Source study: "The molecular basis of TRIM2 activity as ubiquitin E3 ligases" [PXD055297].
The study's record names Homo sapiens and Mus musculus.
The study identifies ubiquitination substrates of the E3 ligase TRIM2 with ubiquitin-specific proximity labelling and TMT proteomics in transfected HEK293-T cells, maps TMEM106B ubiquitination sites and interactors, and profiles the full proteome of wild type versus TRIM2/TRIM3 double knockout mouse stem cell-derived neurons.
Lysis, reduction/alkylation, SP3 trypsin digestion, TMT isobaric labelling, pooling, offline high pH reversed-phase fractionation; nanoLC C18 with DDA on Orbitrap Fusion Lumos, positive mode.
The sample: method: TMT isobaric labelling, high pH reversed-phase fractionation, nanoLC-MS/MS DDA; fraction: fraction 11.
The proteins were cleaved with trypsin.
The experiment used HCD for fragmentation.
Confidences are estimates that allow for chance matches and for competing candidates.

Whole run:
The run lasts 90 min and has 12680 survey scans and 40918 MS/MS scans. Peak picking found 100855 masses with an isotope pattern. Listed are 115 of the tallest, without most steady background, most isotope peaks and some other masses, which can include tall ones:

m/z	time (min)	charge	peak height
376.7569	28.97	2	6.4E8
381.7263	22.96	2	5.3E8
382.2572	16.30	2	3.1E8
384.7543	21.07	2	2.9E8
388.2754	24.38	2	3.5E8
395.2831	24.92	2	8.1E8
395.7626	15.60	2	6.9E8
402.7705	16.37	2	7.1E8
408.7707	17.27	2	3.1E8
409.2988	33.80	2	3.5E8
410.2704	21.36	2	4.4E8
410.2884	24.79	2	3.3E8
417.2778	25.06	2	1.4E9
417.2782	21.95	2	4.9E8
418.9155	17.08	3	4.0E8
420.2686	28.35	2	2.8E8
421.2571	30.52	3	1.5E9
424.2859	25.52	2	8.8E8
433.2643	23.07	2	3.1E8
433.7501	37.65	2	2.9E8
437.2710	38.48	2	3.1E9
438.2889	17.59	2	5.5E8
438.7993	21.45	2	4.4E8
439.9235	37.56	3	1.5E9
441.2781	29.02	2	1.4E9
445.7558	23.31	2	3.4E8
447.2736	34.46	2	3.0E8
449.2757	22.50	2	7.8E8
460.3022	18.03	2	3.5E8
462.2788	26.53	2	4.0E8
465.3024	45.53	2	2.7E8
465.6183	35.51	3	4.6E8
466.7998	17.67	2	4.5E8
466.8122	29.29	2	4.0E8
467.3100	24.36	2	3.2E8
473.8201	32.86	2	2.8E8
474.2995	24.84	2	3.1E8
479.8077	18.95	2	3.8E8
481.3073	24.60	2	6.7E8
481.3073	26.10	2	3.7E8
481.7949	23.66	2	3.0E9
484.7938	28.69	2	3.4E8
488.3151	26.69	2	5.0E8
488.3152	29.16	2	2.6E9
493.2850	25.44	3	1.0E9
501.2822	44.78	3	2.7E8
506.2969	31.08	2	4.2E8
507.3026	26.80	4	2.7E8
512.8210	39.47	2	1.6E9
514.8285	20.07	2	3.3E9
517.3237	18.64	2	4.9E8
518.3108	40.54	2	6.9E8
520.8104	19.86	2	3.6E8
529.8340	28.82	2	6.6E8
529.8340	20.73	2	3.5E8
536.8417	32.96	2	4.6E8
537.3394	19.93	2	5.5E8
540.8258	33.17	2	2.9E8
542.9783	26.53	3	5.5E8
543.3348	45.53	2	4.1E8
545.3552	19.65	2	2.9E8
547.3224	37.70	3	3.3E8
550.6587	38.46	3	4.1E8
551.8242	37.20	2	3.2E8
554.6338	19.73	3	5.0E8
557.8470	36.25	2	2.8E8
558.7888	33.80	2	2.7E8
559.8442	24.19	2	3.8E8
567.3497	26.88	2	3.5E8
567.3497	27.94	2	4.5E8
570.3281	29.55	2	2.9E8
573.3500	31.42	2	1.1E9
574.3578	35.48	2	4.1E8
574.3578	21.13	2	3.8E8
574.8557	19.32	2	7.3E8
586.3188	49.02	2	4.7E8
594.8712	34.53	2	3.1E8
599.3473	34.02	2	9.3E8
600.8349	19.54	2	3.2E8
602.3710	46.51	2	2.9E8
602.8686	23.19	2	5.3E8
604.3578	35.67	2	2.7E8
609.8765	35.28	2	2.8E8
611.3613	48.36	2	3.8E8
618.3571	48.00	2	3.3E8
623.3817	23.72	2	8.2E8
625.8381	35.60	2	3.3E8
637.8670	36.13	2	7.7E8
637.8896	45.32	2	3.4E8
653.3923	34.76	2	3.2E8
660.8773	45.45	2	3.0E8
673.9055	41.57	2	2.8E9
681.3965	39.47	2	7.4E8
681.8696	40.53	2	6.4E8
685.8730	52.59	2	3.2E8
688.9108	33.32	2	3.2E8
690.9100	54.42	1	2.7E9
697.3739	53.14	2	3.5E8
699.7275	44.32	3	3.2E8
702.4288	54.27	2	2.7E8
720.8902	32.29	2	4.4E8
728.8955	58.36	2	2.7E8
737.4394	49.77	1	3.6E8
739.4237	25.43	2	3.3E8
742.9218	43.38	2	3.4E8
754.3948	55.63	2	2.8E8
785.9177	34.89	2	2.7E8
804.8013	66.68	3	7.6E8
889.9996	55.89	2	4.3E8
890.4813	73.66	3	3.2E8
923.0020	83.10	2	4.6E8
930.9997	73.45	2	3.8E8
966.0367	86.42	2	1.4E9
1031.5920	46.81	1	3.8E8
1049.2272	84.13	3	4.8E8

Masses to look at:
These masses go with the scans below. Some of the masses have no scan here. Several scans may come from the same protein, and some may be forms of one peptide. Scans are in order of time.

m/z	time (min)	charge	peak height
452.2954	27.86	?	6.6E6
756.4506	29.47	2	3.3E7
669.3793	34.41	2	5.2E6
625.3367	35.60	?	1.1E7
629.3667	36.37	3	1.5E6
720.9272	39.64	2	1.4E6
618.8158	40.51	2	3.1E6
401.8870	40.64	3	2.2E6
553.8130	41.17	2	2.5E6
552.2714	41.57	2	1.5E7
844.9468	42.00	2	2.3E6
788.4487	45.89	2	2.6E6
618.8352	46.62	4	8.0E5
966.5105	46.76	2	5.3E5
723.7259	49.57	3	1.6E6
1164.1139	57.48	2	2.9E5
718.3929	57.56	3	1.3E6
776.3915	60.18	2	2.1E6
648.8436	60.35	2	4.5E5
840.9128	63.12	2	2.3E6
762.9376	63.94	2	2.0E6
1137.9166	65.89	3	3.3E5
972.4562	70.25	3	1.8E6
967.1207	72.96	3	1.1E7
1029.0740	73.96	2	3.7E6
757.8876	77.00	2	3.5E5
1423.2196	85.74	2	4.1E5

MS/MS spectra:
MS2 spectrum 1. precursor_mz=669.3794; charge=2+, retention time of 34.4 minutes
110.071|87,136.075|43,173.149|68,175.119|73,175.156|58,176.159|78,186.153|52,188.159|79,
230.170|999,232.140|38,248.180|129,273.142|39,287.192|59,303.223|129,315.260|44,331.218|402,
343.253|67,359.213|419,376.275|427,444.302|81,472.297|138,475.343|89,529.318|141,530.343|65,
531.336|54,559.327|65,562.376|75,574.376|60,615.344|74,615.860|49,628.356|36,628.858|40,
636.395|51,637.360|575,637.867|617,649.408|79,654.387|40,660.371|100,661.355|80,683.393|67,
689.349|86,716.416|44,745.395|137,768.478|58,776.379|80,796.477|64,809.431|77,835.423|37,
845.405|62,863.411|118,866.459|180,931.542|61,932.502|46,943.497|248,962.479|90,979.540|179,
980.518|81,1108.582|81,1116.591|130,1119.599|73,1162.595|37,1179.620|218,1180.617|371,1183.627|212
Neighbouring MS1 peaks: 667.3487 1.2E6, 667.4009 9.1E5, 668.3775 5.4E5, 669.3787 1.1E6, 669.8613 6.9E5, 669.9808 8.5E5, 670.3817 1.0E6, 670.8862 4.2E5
Best match: (+229.16)-ELGC(+57.02)SSVK(+229.16) (99%)
Marked peaks: 230.170 (intact tag), 331.218 (a1), 359.213 (b1), 376.275 (y1), 444.302 (a2), 472.297 (b2), 475.343 (y2), 529.318 (b3), 562.376 (y3), 649.408 (y4), 660.371 (prec-H2O 2+), 661.355 (a4), 689.349 (b4), 776.379 (b5), 809.431 (y5), 845.405 (b6-H2O), 863.411 (b6), 866.459 (y6), 962.479 (b7), 979.540 (y7)

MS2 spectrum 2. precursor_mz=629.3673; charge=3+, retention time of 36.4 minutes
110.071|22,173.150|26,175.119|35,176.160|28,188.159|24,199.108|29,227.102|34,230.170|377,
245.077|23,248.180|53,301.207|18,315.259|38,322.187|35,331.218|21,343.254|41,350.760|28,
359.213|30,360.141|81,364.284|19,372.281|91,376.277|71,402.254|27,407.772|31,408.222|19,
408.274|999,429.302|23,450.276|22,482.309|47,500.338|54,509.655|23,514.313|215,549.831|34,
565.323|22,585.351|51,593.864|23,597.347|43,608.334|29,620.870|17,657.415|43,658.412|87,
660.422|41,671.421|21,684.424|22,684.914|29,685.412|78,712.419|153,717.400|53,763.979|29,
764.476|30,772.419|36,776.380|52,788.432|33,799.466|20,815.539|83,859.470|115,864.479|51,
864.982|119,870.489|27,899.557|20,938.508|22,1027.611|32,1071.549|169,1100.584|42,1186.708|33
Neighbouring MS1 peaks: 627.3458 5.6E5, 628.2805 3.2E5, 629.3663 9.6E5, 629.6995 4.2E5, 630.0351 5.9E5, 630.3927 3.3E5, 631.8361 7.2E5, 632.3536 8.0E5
Best match: (+229.16)-IK(+229.16)DPDAAK(+229.16)PED (99%)
Marked peaks: 199.108 (int PE-CO), 227.102 (int PE), 230.170 (intact tag), 245.077 (y2-H2O), 315.259 (a1), 343.254 (b1), 350.760 (b2 2+), 360.141 (y3), 408.274 (b3 2+), 429.302 (int AK(+229.16)), 500.338 (int AAK(+229.16)), 514.313 (b5 2+), 549.831 (b6 2+), 585.351 (b7 2+), 712.419 (int PDAAK(+229.16)), 717.400 (y4), 763.979 (b8 2+), 764.476 (b8 2+ isotope), 772.419 (y10 2+), 788.432 (y5), 815.539 (b3), 859.470 (y6), 1027.611 (b5), 1071.549 (y8)

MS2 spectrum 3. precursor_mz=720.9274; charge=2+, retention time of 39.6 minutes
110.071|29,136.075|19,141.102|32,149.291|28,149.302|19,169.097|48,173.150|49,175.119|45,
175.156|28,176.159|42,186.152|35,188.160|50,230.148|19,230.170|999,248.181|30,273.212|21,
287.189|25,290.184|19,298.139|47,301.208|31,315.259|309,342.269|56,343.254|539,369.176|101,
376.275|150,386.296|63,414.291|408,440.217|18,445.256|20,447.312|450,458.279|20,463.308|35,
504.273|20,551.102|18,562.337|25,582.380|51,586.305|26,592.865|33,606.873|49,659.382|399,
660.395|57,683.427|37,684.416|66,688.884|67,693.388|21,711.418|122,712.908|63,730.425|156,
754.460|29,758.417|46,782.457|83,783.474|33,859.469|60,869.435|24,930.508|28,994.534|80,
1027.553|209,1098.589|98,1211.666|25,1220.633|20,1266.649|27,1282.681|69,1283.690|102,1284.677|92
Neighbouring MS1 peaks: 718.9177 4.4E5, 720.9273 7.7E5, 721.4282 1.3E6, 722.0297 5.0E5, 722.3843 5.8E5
Best match: (+229.16)-IAPAEAPDAK(+229.16) (99%)
Marked peaks: 141.102 (int AP-CO), 169.097 (int AP), 230.170 (intact tag), 298.139 (int PAE), 315.259 (a1), 343.254 (b1), 369.176 (int APAE), 376.275 (y1), 386.296 (a2), 414.291 (b2), 447.312 (y2), 562.337 (y3), 582.380 (b4), 659.382 (y4), 683.427 (a5), 711.418 (b5), 730.425 (y5), 754.460 (a6), 782.457 (b6), 859.469 (y6), 930.508 (y7), 994.534 (b8), 1027.553 (y8), 1098.589 (y9)

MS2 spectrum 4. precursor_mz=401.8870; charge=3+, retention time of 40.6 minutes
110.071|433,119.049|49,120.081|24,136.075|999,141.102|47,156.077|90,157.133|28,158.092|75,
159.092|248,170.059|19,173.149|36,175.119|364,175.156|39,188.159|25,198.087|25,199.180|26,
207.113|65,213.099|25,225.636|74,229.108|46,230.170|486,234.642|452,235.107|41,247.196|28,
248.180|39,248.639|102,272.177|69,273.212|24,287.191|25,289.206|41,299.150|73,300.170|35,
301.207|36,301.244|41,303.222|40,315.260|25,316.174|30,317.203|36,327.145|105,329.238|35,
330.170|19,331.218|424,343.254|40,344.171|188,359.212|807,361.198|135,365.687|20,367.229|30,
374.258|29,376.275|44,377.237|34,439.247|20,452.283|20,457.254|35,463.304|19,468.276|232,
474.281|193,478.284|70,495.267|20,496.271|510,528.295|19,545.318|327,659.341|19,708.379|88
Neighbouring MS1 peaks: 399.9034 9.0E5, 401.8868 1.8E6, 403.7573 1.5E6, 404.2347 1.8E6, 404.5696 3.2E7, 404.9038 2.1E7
Best match: (+229.16)-EHYALWR (99%)
Marked peaks: 110.071 (immonium H), 136.075 (immonium Y), 158.092 (y1-NH3), 159.092 (immonium W), 175.119 (y1), 207.113 (int YA-CO), 230.170 (intact tag), 235.107 (int YA), 248.639 (b2 2+), 272.177 (int LW-CO), 300.170 (int LW), 330.170 (b3 2+), 331.218 (a1), 344.171 (y2-NH3), 359.212 (b1), 361.198 (y2), 365.687 (b4 2+), 457.254 (y3-NH3), 468.276 (a2), 474.281 (y3), 496.271 (b2), 528.295 (y4-NH3), 545.318 (y4), 708.379 (y5)

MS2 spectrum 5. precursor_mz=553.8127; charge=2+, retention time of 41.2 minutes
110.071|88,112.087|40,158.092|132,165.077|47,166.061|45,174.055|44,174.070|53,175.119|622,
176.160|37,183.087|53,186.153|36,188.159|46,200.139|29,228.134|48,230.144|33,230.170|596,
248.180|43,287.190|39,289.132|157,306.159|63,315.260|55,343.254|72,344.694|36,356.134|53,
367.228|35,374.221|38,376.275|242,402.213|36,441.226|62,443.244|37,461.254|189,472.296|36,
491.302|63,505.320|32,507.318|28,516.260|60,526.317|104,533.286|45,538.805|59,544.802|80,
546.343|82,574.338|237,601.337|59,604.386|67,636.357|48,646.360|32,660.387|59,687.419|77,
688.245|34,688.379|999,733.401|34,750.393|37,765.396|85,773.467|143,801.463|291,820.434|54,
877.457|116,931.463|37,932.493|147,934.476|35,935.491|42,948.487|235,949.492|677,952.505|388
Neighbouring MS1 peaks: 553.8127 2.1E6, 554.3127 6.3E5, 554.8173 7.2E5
Best match: (+229.16)-GSSLNIMR (99%)
Marked peaks: 112.087 (immonium R-NH3), 158.092 (y1-NH3), 175.119 (y1), 200.139 (int LN-CO), 228.134 (int LN), 230.170 (intact tag), 287.190 (b1), 289.132 (y2-NH3), 306.159 (y2), 374.221 (b2), 402.213 (y3-NH3), 443.244 (b3-H2O), 461.254 (b3), 516.260 (y4-NH3), 533.286 (y4), 544.802 (prec-H2O 2+), 546.343 (a4), 574.338 (b4), 646.360 (y5), 660.387 (a5), 688.379 (b5), 733.401 (y6), 773.467 (a6), 801.463 (b6), 820.434 (y7), 932.493 (b7)

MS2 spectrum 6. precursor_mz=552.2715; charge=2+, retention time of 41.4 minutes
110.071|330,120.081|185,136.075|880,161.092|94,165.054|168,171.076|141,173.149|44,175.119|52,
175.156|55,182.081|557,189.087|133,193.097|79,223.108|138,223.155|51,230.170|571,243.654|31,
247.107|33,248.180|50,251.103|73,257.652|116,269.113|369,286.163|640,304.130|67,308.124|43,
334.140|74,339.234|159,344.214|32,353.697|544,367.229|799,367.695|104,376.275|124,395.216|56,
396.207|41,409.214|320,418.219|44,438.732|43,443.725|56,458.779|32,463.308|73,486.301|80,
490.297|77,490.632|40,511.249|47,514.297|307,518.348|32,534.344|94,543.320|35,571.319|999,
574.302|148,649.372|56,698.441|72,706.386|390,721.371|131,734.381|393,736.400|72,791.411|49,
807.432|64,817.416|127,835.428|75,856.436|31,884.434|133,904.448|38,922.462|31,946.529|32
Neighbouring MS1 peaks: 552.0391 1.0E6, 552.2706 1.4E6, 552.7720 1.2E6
Best match: (+229.16)-HFGYTSY (99%)
Marked peaks: 110.071 (immonium H), 120.081 (immonium F), 136.075 (immonium Y), 161.092 (int TS-CO), 171.076 (int TS-H2O), 182.081 (y1), 189.087 (int TS), 230.170 (intact tag), 251.103 (y2-H2O), 269.113 (y2), 339.234 (a1), 367.229 (b1), 367.695 (b4 2+), 409.214 (b5-H2O 2+), 418.219 (b5 2+), 486.301 (a2), 514.297 (b2), 543.320 (a3), 571.319 (b3), 706.386 (a4), 734.381 (b4), 807.432 (a5), 817.416 (b5-H2O), 835.428 (b5), 904.448 (b6-H2O), 922.462 (b6)

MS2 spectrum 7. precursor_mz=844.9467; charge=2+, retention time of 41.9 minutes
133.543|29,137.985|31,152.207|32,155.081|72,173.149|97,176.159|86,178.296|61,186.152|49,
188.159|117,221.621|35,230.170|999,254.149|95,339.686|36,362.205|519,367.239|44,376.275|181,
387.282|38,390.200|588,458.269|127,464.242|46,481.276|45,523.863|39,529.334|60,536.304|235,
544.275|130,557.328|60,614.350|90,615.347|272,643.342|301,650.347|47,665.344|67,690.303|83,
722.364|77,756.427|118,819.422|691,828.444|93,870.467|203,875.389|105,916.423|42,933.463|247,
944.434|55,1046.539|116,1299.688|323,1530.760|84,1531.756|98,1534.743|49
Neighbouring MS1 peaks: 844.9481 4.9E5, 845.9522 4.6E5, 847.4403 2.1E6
Best match: (+229.16)-C(+57.02)PGVINPGEC(+57.02)K(+229.16) (99%)
Marked peaks: 155.081 (int PG), 230.170 (intact tag), 254.149 (int PGV), 362.205 (a1), 376.275 (y1), 390.200 (b1), 481.276 (int PGVIN), 536.304 (y2), 544.275 (b3), 615.347 (a4), 643.342 (b4), 650.347 (y10 2+), 665.344 (y3), 722.364 (y4), 756.427 (b5), 819.422 (y5), 870.467 (b6), 933.463 (y6), 1046.539 (y7), 1299.688 (y10)

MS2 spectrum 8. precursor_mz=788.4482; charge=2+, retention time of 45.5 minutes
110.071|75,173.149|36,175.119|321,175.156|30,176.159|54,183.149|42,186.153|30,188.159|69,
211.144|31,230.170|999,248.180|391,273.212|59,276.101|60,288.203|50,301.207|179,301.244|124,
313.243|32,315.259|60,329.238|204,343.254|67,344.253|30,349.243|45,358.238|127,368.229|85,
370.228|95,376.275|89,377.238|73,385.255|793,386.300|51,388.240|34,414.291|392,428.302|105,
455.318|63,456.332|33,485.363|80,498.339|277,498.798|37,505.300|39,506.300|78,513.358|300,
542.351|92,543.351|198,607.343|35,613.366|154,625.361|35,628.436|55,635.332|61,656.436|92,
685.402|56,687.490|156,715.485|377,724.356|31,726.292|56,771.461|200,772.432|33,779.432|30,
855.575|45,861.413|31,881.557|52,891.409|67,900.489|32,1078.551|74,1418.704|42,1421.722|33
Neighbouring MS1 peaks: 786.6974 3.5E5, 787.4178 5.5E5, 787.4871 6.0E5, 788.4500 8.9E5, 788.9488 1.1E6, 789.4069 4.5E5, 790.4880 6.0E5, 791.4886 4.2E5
Best match: (+229.16)-QK(+229.16)PC(+47.98)DLPLR (90%)
Marked peaks: 175.119 (y1), 230.170 (intact tag), 288.203 (y2), 368.229 (y3-NH3), 385.255 (y3), 498.339 (y4), 613.366 (y5), 687.490 (a2), 715.485 (b2), 861.413 (y7), 1078.551 (b5)

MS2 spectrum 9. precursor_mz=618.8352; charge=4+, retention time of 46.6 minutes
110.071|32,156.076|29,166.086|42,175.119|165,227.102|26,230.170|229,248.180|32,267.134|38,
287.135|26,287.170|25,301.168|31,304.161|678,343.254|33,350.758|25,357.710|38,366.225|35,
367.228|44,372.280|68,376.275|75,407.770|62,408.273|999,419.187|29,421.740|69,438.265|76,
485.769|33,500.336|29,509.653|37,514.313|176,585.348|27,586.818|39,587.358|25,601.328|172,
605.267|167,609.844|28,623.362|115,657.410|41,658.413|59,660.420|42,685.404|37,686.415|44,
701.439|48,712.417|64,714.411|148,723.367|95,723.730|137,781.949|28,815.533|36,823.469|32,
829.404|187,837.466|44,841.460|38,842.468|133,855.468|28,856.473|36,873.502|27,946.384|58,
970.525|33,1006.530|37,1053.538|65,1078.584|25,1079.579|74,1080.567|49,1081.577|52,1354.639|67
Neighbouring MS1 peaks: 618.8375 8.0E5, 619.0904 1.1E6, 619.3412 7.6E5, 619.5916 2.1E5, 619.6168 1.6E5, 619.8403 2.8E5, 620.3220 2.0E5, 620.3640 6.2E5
Relative to scan 2, this peptide measures about 586.23 Da heavier. Recurring here: scan 2's b1, b2 2+, b3, b3 2+, b5 2+ and b7 2+. Moved by the same mass: scan 2's y3 to 946.384 (y7 here).
Best match: (+229.16)-IK(+229.16)DPDAAK(+229.16)PEDWDER (90%)
Marked peaks: 175.119 (y1), 227.102 (int PE), 230.170 (intact tag), 287.135 (y2-NH3), 304.161 (y2), 343.254 (b1), 350.758 (b2 2+), 408.273 (b3 2+), 419.187 (y3), 500.336 (int AAK(+229.16)), 509.653 (b8 3+), 514.313 (b5 2+), 585.348 (b7 2+), 605.267 (y4), 623.362 (b11 3+), 712.417 (int PDAAK(+229.16)), 723.367 (y10 2+), 723.730 (b13 3+), 815.533 (b3), 829.404 (y12 2+), 946.384 (y7)

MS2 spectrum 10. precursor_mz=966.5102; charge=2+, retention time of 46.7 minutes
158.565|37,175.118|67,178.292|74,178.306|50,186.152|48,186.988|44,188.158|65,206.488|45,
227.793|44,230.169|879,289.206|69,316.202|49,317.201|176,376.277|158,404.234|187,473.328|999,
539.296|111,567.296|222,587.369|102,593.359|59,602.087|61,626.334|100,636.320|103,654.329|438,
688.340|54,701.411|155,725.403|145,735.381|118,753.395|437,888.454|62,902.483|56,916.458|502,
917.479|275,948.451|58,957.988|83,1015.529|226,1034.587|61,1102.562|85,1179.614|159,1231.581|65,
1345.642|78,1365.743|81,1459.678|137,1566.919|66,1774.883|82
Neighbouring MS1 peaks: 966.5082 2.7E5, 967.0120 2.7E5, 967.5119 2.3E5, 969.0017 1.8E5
Best match: (+229.16)-SSYSVYVSENNPK(+229.16) (99%)
Marked peaks: 230.169 (intact tag), 289.206 (a1), 317.201 (b1), 376.277 (y1), 404.234 (b2), 473.328 (y2), 539.296 (a3), 567.296 (b3), 587.369 (y3), 626.334 (a4), 636.320 (b4-H2O), 654.329 (b4), 701.411 (y4), 725.403 (a5), 735.381 (b5-H2O), 753.395 (b5), 916.458 (b6), 917.479 (y6), 957.988 (prec-NH3 2+), 1015.529 (b7), 1102.562 (b8), 1179.614 (y8), 1345.642 (b10), 1459.678 (b11)

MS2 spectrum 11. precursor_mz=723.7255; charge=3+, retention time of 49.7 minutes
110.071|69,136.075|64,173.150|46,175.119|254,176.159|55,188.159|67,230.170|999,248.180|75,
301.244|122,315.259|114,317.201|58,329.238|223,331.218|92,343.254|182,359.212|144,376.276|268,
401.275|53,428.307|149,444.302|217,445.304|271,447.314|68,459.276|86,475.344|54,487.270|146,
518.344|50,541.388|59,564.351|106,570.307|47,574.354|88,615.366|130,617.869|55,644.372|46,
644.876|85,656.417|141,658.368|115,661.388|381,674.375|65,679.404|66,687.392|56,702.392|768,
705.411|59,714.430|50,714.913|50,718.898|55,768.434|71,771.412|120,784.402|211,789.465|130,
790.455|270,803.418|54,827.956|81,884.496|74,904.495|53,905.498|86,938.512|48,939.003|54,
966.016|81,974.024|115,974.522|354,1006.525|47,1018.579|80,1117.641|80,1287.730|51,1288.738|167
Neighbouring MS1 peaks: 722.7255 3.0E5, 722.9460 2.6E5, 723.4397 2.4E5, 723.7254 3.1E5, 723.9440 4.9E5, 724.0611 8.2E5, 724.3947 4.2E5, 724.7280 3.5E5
Best match: (+229.16)-EQM(+15.99)VDSSK(+229.16)PELLYR (99%)
Marked peaks: 136.075 (immonium Y), 175.119 (y1), 230.170 (intact tag), 331.218 (a1), 359.212 (b1), 459.276 (a2), 487.270 (b2), 564.351 (y4), 570.307 (b3-CH4SO), 574.354 (y7 2+), 617.869 (y8 2+), 661.388 (y9 2+), 702.392 (prec-CH4SO 3+), 718.898 (y10 2+), 768.434 (y11 2+), 784.402 (b5-CH4SO), 803.418 (b10 2+)

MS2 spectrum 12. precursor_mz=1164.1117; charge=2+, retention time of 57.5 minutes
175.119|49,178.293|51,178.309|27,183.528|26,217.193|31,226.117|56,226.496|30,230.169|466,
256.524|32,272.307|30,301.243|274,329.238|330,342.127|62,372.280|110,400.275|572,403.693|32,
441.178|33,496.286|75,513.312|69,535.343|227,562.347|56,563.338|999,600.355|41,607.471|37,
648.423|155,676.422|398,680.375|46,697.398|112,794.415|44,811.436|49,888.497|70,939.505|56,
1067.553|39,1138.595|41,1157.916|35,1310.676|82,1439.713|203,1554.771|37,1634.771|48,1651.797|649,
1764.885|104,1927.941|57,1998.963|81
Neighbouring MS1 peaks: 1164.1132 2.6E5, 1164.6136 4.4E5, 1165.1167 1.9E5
Best match: (+229.16)-VAYIPDETAAQQNPSPQLR (99%)
Marked peaks: 175.119 (y1), 226.117 (int PQ), 230.169 (intact tag), 301.243 (a1), 329.238 (b1), 342.127 (int PDE), 372.280 (a2), 400.275 (b2), 496.286 (y4-NH3), 513.312 (y4), 535.343 (a3), 563.338 (b3), 648.423 (a4), 676.422 (b4), 680.375 (y6-NH3), 697.398 (y6), 794.415 (y7-NH3), 811.436 (y7), 888.497 (b6), 939.505 (y8), 1067.553 (y9), 1138.595 (y10), 1310.676 (y12), 1439.713 (y13), 1634.771 (y15-NH3), 1651.797 (y15), 1764.885 (y16), 1927.941 (y17), 1998.963 (y18)

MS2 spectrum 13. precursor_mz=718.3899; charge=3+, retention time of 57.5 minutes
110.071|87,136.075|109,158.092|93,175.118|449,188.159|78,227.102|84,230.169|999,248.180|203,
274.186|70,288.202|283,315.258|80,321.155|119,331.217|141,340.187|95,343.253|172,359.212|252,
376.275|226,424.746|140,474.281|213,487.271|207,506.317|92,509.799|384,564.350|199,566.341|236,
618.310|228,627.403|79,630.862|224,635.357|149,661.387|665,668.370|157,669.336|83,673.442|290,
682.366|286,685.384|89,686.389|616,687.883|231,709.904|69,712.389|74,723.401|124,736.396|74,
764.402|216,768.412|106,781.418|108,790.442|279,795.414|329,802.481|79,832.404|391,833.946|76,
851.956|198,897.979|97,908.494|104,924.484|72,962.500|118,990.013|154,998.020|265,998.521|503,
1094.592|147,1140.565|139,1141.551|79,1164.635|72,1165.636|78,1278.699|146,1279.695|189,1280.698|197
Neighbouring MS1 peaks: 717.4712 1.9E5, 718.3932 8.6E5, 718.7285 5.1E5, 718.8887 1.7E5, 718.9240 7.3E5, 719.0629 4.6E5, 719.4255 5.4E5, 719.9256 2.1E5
Against scan 11, this peptide measures about 16.01 Da lighter. Recurring here: scan 11's b1, b2, y1, y4 and y9 2+. Shifted by that mass, divided by the ion's charge: scan 11's b10 2+ to 795.414.
Best match: (+229.16)-EQMVDSSK(+229.16)PELLYR (90%)
Marked peaks: 136.075 (immonium Y), 158.092 (y1-NH3), 175.118 (y1), 230.169 (intact tag), 321.155 (y2-NH3), 331.217 (a1), 340.187 (int PEL), 359.212 (b1), 487.271 (b2), 564.350 (y4), 618.310 (b3), 661.387 (y9 2+), 682.366 (b8 2+), 712.389 (prec-H2O 3+), 790.442 (y6), 795.414 (b10 2+), 832.404 (b5), 833.946 (y12 2+), 851.956 (b11 2+), 897.979 (y13 2+), 908.494 (b12 2+)

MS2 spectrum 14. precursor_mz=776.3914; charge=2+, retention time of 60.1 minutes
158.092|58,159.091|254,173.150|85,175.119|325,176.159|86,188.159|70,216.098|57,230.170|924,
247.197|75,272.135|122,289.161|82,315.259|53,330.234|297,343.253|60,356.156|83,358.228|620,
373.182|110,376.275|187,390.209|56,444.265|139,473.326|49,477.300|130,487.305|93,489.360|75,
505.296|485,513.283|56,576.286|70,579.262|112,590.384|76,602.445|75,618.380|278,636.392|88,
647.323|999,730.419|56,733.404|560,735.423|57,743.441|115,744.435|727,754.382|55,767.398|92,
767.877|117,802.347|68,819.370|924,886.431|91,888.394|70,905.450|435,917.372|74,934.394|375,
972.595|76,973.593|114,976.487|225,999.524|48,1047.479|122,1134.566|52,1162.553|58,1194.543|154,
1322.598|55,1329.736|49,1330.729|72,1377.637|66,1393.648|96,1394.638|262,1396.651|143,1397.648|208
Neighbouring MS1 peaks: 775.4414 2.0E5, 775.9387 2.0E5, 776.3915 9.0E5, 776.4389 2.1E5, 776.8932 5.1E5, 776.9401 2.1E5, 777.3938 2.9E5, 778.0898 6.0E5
Best match: (+229.16)-QFLDGDAWTNR (99%)
Marked peaks: 158.092 (y1-NH3), 159.091 (immonium W), 175.119 (y1), 216.098 (int TN), 230.170 (intact tag), 272.135 (y2-NH3), 289.161 (y2), 330.234 (a1), 358.228 (b1), 373.182 (y3-NH3), 390.209 (y3), 477.300 (a2), 505.296 (b2), 576.286 (y4), 590.384 (a3), 618.380 (b3), 647.323 (y5), 733.404 (b4), 767.877 (prec-NH3 2+), 802.347 (y7-NH3), 819.370 (y7), 905.450 (b6), 917.372 (y8-NH3), 934.394 (y8), 976.487 (b7), 1047.479 (y9), 1134.566 (a8), 1162.553 (b8), 1194.543 (y10), 1377.637 (b10)

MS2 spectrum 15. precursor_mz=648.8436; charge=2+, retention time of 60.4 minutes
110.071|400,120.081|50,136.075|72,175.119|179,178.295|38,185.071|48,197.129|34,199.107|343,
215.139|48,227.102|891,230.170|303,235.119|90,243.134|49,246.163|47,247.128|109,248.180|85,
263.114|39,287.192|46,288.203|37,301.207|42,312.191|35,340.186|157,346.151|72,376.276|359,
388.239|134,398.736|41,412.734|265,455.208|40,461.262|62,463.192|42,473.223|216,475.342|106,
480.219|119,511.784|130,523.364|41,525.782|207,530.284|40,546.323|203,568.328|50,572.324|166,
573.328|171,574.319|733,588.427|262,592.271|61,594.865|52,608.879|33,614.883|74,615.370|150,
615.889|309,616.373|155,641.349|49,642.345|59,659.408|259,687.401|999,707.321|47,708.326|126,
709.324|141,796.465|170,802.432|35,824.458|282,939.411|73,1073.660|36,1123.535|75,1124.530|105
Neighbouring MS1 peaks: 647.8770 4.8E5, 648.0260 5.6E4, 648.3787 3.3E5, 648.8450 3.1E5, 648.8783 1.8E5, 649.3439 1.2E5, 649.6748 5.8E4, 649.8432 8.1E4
Best match: (+229.16)-GTWIHPEID (99%)
Marked peaks: 110.071 (immonium H), 230.170 (intact tag), 247.128 (y2), 287.192 (b1), 340.186 (int PEI), 388.239 (b2), 412.734 (b5 2+), 461.262 (b6 2+), 473.223 (y4), 525.782 (b7 2+), 546.323 (a3), 574.319 (b3), 592.271 (y5-H2O), 659.408 (a4), 687.401 (b4), 796.465 (a5), 824.458 (b5)

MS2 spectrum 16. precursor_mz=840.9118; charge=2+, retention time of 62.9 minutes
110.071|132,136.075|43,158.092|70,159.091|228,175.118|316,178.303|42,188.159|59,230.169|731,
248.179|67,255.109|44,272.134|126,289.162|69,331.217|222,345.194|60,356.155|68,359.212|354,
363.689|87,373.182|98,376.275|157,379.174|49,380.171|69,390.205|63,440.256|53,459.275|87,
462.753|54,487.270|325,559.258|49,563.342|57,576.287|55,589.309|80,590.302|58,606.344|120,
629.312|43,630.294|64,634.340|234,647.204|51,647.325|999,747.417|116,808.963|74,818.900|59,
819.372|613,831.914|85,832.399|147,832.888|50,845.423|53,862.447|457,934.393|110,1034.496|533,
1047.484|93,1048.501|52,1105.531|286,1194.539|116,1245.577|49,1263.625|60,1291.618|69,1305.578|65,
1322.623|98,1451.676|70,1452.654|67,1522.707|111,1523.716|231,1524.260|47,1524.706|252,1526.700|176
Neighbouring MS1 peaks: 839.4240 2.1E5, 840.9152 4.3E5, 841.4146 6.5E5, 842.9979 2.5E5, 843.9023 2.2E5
Relative to scan 14, the neutral mass is about 129.04 Da heavier. Recurring here: scan 14's y2, y3, y4, y5, y7, y8, y9 and y10. Shifted by that mass: scan 14's b1 to 487.270 (b2 here), b2 to 634.340 (b3 here), b3 to 747.417 (b4 here), b4 to 862.447 (b5 here), b6 to 1034.496 (b7 here).
Best match: (+229.16)-EQFLDGDAWTNR (99%)
Marked peaks: 158.092 (y1-NH3), 159.091 (immonium W), 175.118 (y1), 230.169 (intact tag), 272.134 (y2-NH3), 289.162 (y2), 331.217 (a1), 359.212 (b1), 373.182 (y3-NH3), 390.205 (y3), 459.275 (a2), 487.270 (b2), 559.258 (y4-NH3), 576.287 (y4), 606.344 (a3), 629.312 (y5-H2O), 630.294 (y5-NH3), 634.340 (b3), 647.325 (y5), 747.417 (b4), 819.372 (y7), 831.914 (prec-H2O 2+), 832.399 (prec-NH3 2+), 845.423 (b5-NH3), 862.447 (b5), 934.393 (y8), 1034.496 (b7), 1047.484 (y9), 1105.531 (b8), 1194.539 (y10), 1263.625 (a9), 1291.618 (b9), 1305.578 (y11-NH3), 1322.623 (y11)

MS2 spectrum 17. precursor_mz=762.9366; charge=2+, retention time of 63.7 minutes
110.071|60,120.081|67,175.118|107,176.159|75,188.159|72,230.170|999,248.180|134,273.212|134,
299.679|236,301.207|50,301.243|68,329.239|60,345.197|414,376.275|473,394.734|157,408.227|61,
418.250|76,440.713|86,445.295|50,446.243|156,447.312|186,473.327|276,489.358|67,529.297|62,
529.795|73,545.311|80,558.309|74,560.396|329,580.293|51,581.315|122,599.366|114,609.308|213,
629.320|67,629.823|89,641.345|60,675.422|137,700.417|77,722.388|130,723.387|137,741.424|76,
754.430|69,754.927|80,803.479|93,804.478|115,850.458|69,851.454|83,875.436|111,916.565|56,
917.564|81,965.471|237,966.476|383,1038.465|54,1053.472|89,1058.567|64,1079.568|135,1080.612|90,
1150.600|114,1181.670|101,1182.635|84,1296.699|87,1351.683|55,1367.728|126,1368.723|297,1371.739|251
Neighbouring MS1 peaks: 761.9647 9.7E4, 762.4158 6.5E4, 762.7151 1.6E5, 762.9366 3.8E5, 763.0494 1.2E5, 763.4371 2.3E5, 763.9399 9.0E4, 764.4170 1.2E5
Best match: (+229.16)-DTYLQDLAK(+229.16) (99%)
Marked peaks: 230.170 (intact tag), 345.197 (b1), 376.275 (y1), 418.250 (a2), 446.243 (b2), 447.312 (y2), 560.396 (y3), 581.315 (a3), 609.308 (b3), 675.422 (y4), 722.388 (b4), 803.479 (y5), 916.565 (y6), 965.471 (b6)

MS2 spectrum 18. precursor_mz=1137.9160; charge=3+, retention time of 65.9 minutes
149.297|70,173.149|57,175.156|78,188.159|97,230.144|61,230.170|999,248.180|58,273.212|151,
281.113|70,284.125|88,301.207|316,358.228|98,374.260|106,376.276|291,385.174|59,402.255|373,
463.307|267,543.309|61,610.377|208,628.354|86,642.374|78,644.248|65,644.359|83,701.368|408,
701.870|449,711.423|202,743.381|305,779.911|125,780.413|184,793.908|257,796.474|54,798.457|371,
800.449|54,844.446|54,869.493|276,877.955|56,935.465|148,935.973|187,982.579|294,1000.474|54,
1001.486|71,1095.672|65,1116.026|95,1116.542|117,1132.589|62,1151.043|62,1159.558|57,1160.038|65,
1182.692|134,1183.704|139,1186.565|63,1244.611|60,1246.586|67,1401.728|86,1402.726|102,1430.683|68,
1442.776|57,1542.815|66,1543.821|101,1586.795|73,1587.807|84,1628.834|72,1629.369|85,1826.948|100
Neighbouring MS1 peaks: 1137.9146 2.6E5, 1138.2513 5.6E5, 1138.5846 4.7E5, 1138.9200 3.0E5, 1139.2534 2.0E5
Best match: (+229.16)-ATPEDK(+229.16)GEDGQPADTGSDSILASTFSK(+229.16) (99%)
Marked peaks: 230.170 (intact tag), 273.212 (a1), 284.125 (int PAD), 301.207 (b1), 374.260 (a2), 376.276 (y1), 385.174 (int PADT), 402.255 (b2), 463.307 (y2), 610.377 (y3), 628.354 (b4), 701.368 (b9 2+), 701.870 (b9 2+ isotope), 711.423 (y4), 743.381 (b5), 793.908 (b11 2+), 798.457 (y5), 869.493 (y6), 877.955 (b13 2+), 935.465 (b14 2+), 935.973 (b14 2+ isotope), 982.579 (y7), 1095.672 (y8), 1182.692 (y9), 1183.704 (y9 isotope), 1401.728 (b9), 1402.726 (b9 isotope), 1542.815 (y13), 1543.821 (y13 isotope), 1586.795 (b11), 1587.807 (b11 isotope)

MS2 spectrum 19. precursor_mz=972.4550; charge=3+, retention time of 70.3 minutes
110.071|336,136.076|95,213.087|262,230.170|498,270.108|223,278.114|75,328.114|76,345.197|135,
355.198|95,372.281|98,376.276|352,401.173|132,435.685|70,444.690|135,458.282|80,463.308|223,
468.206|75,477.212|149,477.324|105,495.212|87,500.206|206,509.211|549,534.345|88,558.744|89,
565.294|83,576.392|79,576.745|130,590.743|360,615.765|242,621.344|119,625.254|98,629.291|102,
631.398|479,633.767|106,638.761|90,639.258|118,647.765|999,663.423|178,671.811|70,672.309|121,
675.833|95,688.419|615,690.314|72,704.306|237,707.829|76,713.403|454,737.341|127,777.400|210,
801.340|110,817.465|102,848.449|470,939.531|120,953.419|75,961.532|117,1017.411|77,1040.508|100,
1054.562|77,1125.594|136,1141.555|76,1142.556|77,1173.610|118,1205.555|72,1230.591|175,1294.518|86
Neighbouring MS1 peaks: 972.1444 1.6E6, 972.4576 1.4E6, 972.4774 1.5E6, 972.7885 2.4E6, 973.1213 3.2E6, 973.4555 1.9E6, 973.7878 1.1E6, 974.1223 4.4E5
Best match: (+229.16)-DM(+15.99)HGDSEYNIMFGPDIC(+57.02)GPGTK(+229.16) (99%)
Marked peaks: 110.071 (immonium H), 136.076 (immonium Y), 213.087 (int PD), 230.170 (intact tag), 270.108 (int GPD), 278.114 (int YN), 345.197 (b1), 376.276 (y1), 401.173 (b5 2+), 435.685 (b6-H2O 2+), 444.690 (b6 2+), 477.324 (y2), 500.206 (b7-H2O 2+), 509.211 (b7 2+), 534.345 (y3), 565.294 (b3-CH4SO), 590.743 (b8 2+), 629.291 (b3), 631.398 (y4), 638.761 (b9-H2O 2+), 639.258 (b9-H2O 2+ isotope), 647.765 (b9 2+), 688.419 (y5), 704.306 (b10 2+), 737.341 (b5-CH4SO), 801.340 (b5), 848.449 (y6), 953.419 (b7-CH4SO), 961.532 (y7), 1017.411 (b7), 1173.610 (y9), 1294.518 (b9)
Probable second peptide in the scan: (+229.16)-M(+15.99)IATDPDDTHAYNVADFESLSK(+229.16) (3+), giving 463.308 (y2), 576.392 (y3), 663.423 (y4), 777.400 (b5), 939.531 (y6), 1054.562 (y7), 1125.594 (y8), 1205.555 (b9)

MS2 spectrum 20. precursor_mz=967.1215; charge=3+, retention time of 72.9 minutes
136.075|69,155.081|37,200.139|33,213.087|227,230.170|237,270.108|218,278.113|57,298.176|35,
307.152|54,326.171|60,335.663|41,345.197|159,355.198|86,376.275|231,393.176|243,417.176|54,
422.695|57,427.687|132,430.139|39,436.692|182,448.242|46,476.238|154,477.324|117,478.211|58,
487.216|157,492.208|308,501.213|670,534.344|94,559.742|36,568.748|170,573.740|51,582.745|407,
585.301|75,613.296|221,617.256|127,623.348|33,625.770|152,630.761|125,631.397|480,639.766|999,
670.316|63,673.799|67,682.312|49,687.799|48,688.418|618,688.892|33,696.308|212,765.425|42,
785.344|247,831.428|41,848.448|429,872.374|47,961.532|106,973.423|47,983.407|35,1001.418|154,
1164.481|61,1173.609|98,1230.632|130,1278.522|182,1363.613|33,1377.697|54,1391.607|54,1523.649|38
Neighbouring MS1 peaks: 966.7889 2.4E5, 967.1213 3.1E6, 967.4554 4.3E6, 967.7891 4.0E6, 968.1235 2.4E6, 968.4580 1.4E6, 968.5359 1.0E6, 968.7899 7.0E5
Against scan 19, this peptide measures about 16.00 Da lighter. The peaks in common include scan 19's y1, y2, y3, y4, y5, y6, y7 and y9. Moved by the same mass, divided by the ion's charge: that scan's b3 to 613.296, b5 to 785.344, b5 2+ to 393.176, b6 2+ to 436.692, b7 to 1001.418.
Best match: (+229.16)-DMHGDSEYNIMFGPDIC(+57.02)GPGTK(+229.16) (99%)
Marked peaks: 136.075 (immonium Y), 155.081 (int GP), 213.087 (int PD), 230.170 (intact tag), 270.108 (int GPD), 278.113 (int YN), 307.152 (b3 2+), 326.171 (int PDI), 335.663 (b4 2+), 345.197 (b1), 376.275 (y1), 393.176 (b5 2+), 417.176 (int FGPD), 427.687 (b6-H2O 2+), 436.692 (b6 2+), 448.242 (a2), 476.238 (b2), 477.324 (y2), 492.208 (b7-H2O 2+), 501.213 (b7 2+), 534.344 (y3), 573.740 (b8-H2O 2+), 582.745 (b8 2+), 585.301 (a3), 613.296 (b3), 630.761 (b9-H2O 2+), 631.397 (y4), 639.766 (b9 2+), 670.316 (b4), 687.799 (b10-NH3 2+), 688.418 (y5), 696.308 (b10 2+), 785.344 (b5), 831.428 (y6-NH3), 848.448 (y6), 872.374 (b6), 961.532 (y7), 973.423 (a7), 983.407 (b7-H2O), 1001.418 (b7), 1164.481 (b8), 1173.609 (y9), 1230.632 (y10), 1278.522 (b9), 1363.613 (a10), 1377.697 (y11), 1391.607 (b10)

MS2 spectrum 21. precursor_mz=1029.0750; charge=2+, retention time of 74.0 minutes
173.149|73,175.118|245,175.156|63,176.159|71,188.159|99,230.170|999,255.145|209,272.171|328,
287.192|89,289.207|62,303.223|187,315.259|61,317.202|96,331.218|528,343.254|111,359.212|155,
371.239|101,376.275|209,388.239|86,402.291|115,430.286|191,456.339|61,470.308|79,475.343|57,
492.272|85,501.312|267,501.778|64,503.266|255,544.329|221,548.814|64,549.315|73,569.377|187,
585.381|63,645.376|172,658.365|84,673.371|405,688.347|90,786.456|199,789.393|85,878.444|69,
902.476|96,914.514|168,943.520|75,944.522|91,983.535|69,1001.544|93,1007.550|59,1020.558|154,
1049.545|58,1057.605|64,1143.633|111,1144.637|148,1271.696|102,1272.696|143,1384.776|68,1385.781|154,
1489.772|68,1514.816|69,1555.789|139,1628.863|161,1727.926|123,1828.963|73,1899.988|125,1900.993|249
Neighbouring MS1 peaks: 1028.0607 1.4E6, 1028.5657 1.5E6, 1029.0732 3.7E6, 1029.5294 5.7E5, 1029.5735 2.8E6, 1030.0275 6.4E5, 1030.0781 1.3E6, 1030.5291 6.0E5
Best match: (+229.16)-TVNELQSLSSAEVVVPR (99%)
Marked peaks: 175.118 (y1), 230.170 (intact tag), 255.145 (y2-NH3), 272.171 (y2), 303.223 (a1), 331.218 (b1), 371.239 (y3), 402.291 (a2), 430.286 (b2), 470.308 (y4), 544.329 (b3), 569.377 (y5), 645.376 (a4), 673.371 (b4), 786.456 (b5), 914.514 (b6), 943.520 (y9), 983.535 (b7-H2O), 1001.544 (b7), 1020.558 (prec-NH3 2+), 1143.633 (y11), 1144.637 (y11 isotope), 1271.696 (y12), 1272.696 (y12 isotope), 1384.776 (y13)

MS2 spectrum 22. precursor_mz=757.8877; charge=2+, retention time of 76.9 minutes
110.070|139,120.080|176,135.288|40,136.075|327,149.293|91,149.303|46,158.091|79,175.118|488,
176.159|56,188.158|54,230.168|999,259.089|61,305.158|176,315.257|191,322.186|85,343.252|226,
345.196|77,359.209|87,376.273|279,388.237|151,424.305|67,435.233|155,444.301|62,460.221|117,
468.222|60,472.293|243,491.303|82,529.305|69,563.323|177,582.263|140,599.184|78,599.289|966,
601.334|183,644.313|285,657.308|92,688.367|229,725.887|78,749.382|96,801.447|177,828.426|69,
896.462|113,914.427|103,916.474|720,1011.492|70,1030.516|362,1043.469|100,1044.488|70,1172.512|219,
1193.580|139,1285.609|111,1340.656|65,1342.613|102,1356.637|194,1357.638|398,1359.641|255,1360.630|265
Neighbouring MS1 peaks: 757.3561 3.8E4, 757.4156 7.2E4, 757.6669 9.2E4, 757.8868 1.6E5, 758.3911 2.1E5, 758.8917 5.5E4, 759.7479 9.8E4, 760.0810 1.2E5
Best match: (+229.16)-LEESLDNYFR (99%)
Marked peaks: 120.080 (immonium F), 136.075 (immonium Y), 158.091 (y1-NH3), 175.118 (y1), 230.168 (intact tag), 259.089 (int EE), 305.158 (y2-NH3), 315.257 (a1), 322.186 (y2), 343.252 (b1), 444.301 (a2), 468.222 (y3-NH3), 472.293 (b2), 582.263 (y4-NH3), 599.289 (y4), 601.334 (b3), 688.367 (b4), 801.447 (b5), 914.427 (y7), 916.474 (b6), 1030.516 (b7), 1043.469 (y8), 1172.512 (y9), 1193.580 (b8), 1340.656 (b9)

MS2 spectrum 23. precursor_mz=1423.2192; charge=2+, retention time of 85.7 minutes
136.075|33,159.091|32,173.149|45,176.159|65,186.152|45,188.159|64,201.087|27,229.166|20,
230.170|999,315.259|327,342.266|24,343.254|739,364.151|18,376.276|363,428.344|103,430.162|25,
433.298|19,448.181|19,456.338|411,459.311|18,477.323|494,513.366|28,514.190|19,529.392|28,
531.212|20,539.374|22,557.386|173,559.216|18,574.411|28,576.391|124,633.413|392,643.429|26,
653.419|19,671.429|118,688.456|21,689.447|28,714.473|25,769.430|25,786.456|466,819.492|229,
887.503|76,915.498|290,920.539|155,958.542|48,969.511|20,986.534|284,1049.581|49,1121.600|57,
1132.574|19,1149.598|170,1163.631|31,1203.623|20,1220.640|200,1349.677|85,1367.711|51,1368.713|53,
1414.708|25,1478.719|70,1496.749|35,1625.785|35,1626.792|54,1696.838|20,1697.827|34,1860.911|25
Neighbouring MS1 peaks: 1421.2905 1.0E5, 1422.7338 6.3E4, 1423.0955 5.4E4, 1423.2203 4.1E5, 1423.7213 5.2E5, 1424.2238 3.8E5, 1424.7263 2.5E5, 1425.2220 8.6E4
Best match: (+229.16)-LITNDEAYAEEFGNETWGVTK(+229.16) (99%)
Marked peaks: 136.075 (immonium Y), 159.091 (immonium W), 201.087 (int EA), 230.170 (intact tag), 315.259 (a1), 343.254 (b1), 364.151 (int EAY), 376.276 (y1), 428.344 (a2), 448.181 (int EFGN), 456.338 (b2), 459.311 (y2-H2O), 477.323 (y2), 529.392 (a3), 539.374 (b3-H2O), 557.386 (b3), 576.391 (y3), 633.413 (y4), 653.419 (b4-H2O), 671.429 (b4), 769.430 (b5-NH3), 786.456 (b5), 819.492 (y5), 887.503 (a6), 915.498 (b6), 920.539 (y6), 958.542 (a7), 969.511 (b7-NH3), 986.534 (b7), 1049.581 (y7), 1121.600 (a8), 1132.574 (b8-NH3), 1149.598 (b8), 1163.631 (y8), 1220.640 (b9), 1349.677 (b10), 1367.711 (y10), 1368.713 (y10 isotope), 1414.708 (prec-NH3 2+), 1478.719 (b11), 1496.749 (y11), 1625.785 (b12), 1626.792 (b12 isotope), 1696.838 (y13)

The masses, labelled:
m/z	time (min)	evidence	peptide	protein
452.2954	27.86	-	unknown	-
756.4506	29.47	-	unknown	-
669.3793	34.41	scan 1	(+229.16)-ELGC(+57.02)SSVK(+229.16)	Fn3krp
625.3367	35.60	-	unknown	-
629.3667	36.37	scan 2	(+229.16)-IK(+229.16)DPDAAK(+229.16)PED	Calr
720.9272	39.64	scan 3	(+229.16)-IAPAEAPDAK(+229.16)	Igf2bp3
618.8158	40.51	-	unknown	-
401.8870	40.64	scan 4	(+229.16)-EHYALWR	Mgat1
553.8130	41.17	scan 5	(+229.16)-GSSLNIMR	Fn3krp
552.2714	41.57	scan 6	(+229.16)-HFGYTSY	Ctsb
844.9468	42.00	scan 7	(+229.16)-C(+57.02)PGVINPGEC(+57.02)K(+229.16)	Suclg1
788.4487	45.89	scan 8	(+229.16)-QK(+229.16)PC(+47.98)DLPLR	Igf2bp3
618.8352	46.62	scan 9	(+229.16)-IK(+229.16)DPDAAK(+229.16)PEDWDER	Calr
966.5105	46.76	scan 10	(+229.16)-SSYSVYVSENNPK(+229.16)	Pcdhga6
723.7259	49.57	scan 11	(+229.16)-EQM(+15.99)VDSSK(+229.16)PELLYR	Mgat1
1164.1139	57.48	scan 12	(+229.16)-VAYIPDETAAQQNPSPQLR	Igf2bp3
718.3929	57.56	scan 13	(+229.16)-EQMVDSSK(+229.16)PELLYR	Mgat1
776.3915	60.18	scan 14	(+229.16)-QFLDGDAWTNR	Calr
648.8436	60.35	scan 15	(+229.16)-GTWIHPEID	Calr
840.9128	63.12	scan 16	(+229.16)-EQFLDGDAWTNR	Calr
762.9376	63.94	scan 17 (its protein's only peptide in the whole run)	(+229.16)-DTYLQDLAK(+229.16)	Surf6 (rests on one peptide)
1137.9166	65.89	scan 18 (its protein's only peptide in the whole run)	(+229.16)-ATPEDK(+229.16)GEDGQPADTGSDSILASTFSK(+229.16)	Wdr4 (rests on one peptide)
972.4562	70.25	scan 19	(+229.16)-DM(+15.99)HGDSEYNIMFGPDIC(+57.02)GPGTK(+229.16)	Calr
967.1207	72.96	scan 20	(+229.16)-DMHGDSEYNIMFGPDIC(+57.02)GPGTK(+229.16)	Calr
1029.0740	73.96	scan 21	(+229.16)-TVNELQSLSSAEVVVPR	Igf2bp3
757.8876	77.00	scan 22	(+229.16)-LEESLDNYFR	Pcdhga6
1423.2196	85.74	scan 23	(+229.16)-LITNDEAYAEEFGNETWGVTK(+229.16)	Calr

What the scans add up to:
- Scans 1 and 5: 2 peptides of Ketosamine-3-kinase (Fn3krp, Q8K274). These scans cover residues 8-15 and 298-305 of its 309 residues.
- Scans 2, 9, 14, 15, 16, 19, 20 and 23: 7 peptides of Calreticulin (Calr, P14211). These scans cover residues 25-36, 121-142, 208-222, 287-295 and 331-351 of its 416 residues.
- Scans 3, 8, 12 and 21: 4 peptides of Insulin-like growth factor 2 mRNA-binding protein 3 (Igf2bp3, Q9CPN8). These scans cover residues 151-169, 191-199, 441-450 and 509-525 of its 579 residues.
- Scans 4, 11 and 13: 2 peptides of Alpha-1,3-mannosyl-glycoprotein 2-beta-N-acetylglucosaminyltransferase (Mgat1, P27808). These scans cover residues 77-83 and 249-262 of its 447 residues.
- Scans 10 and 22: 2 peptides of Protocadherin gamma A6 (Pcdhga6, Q91XY2). These scans cover residues 394-403 and 455-467 of its 932 residues.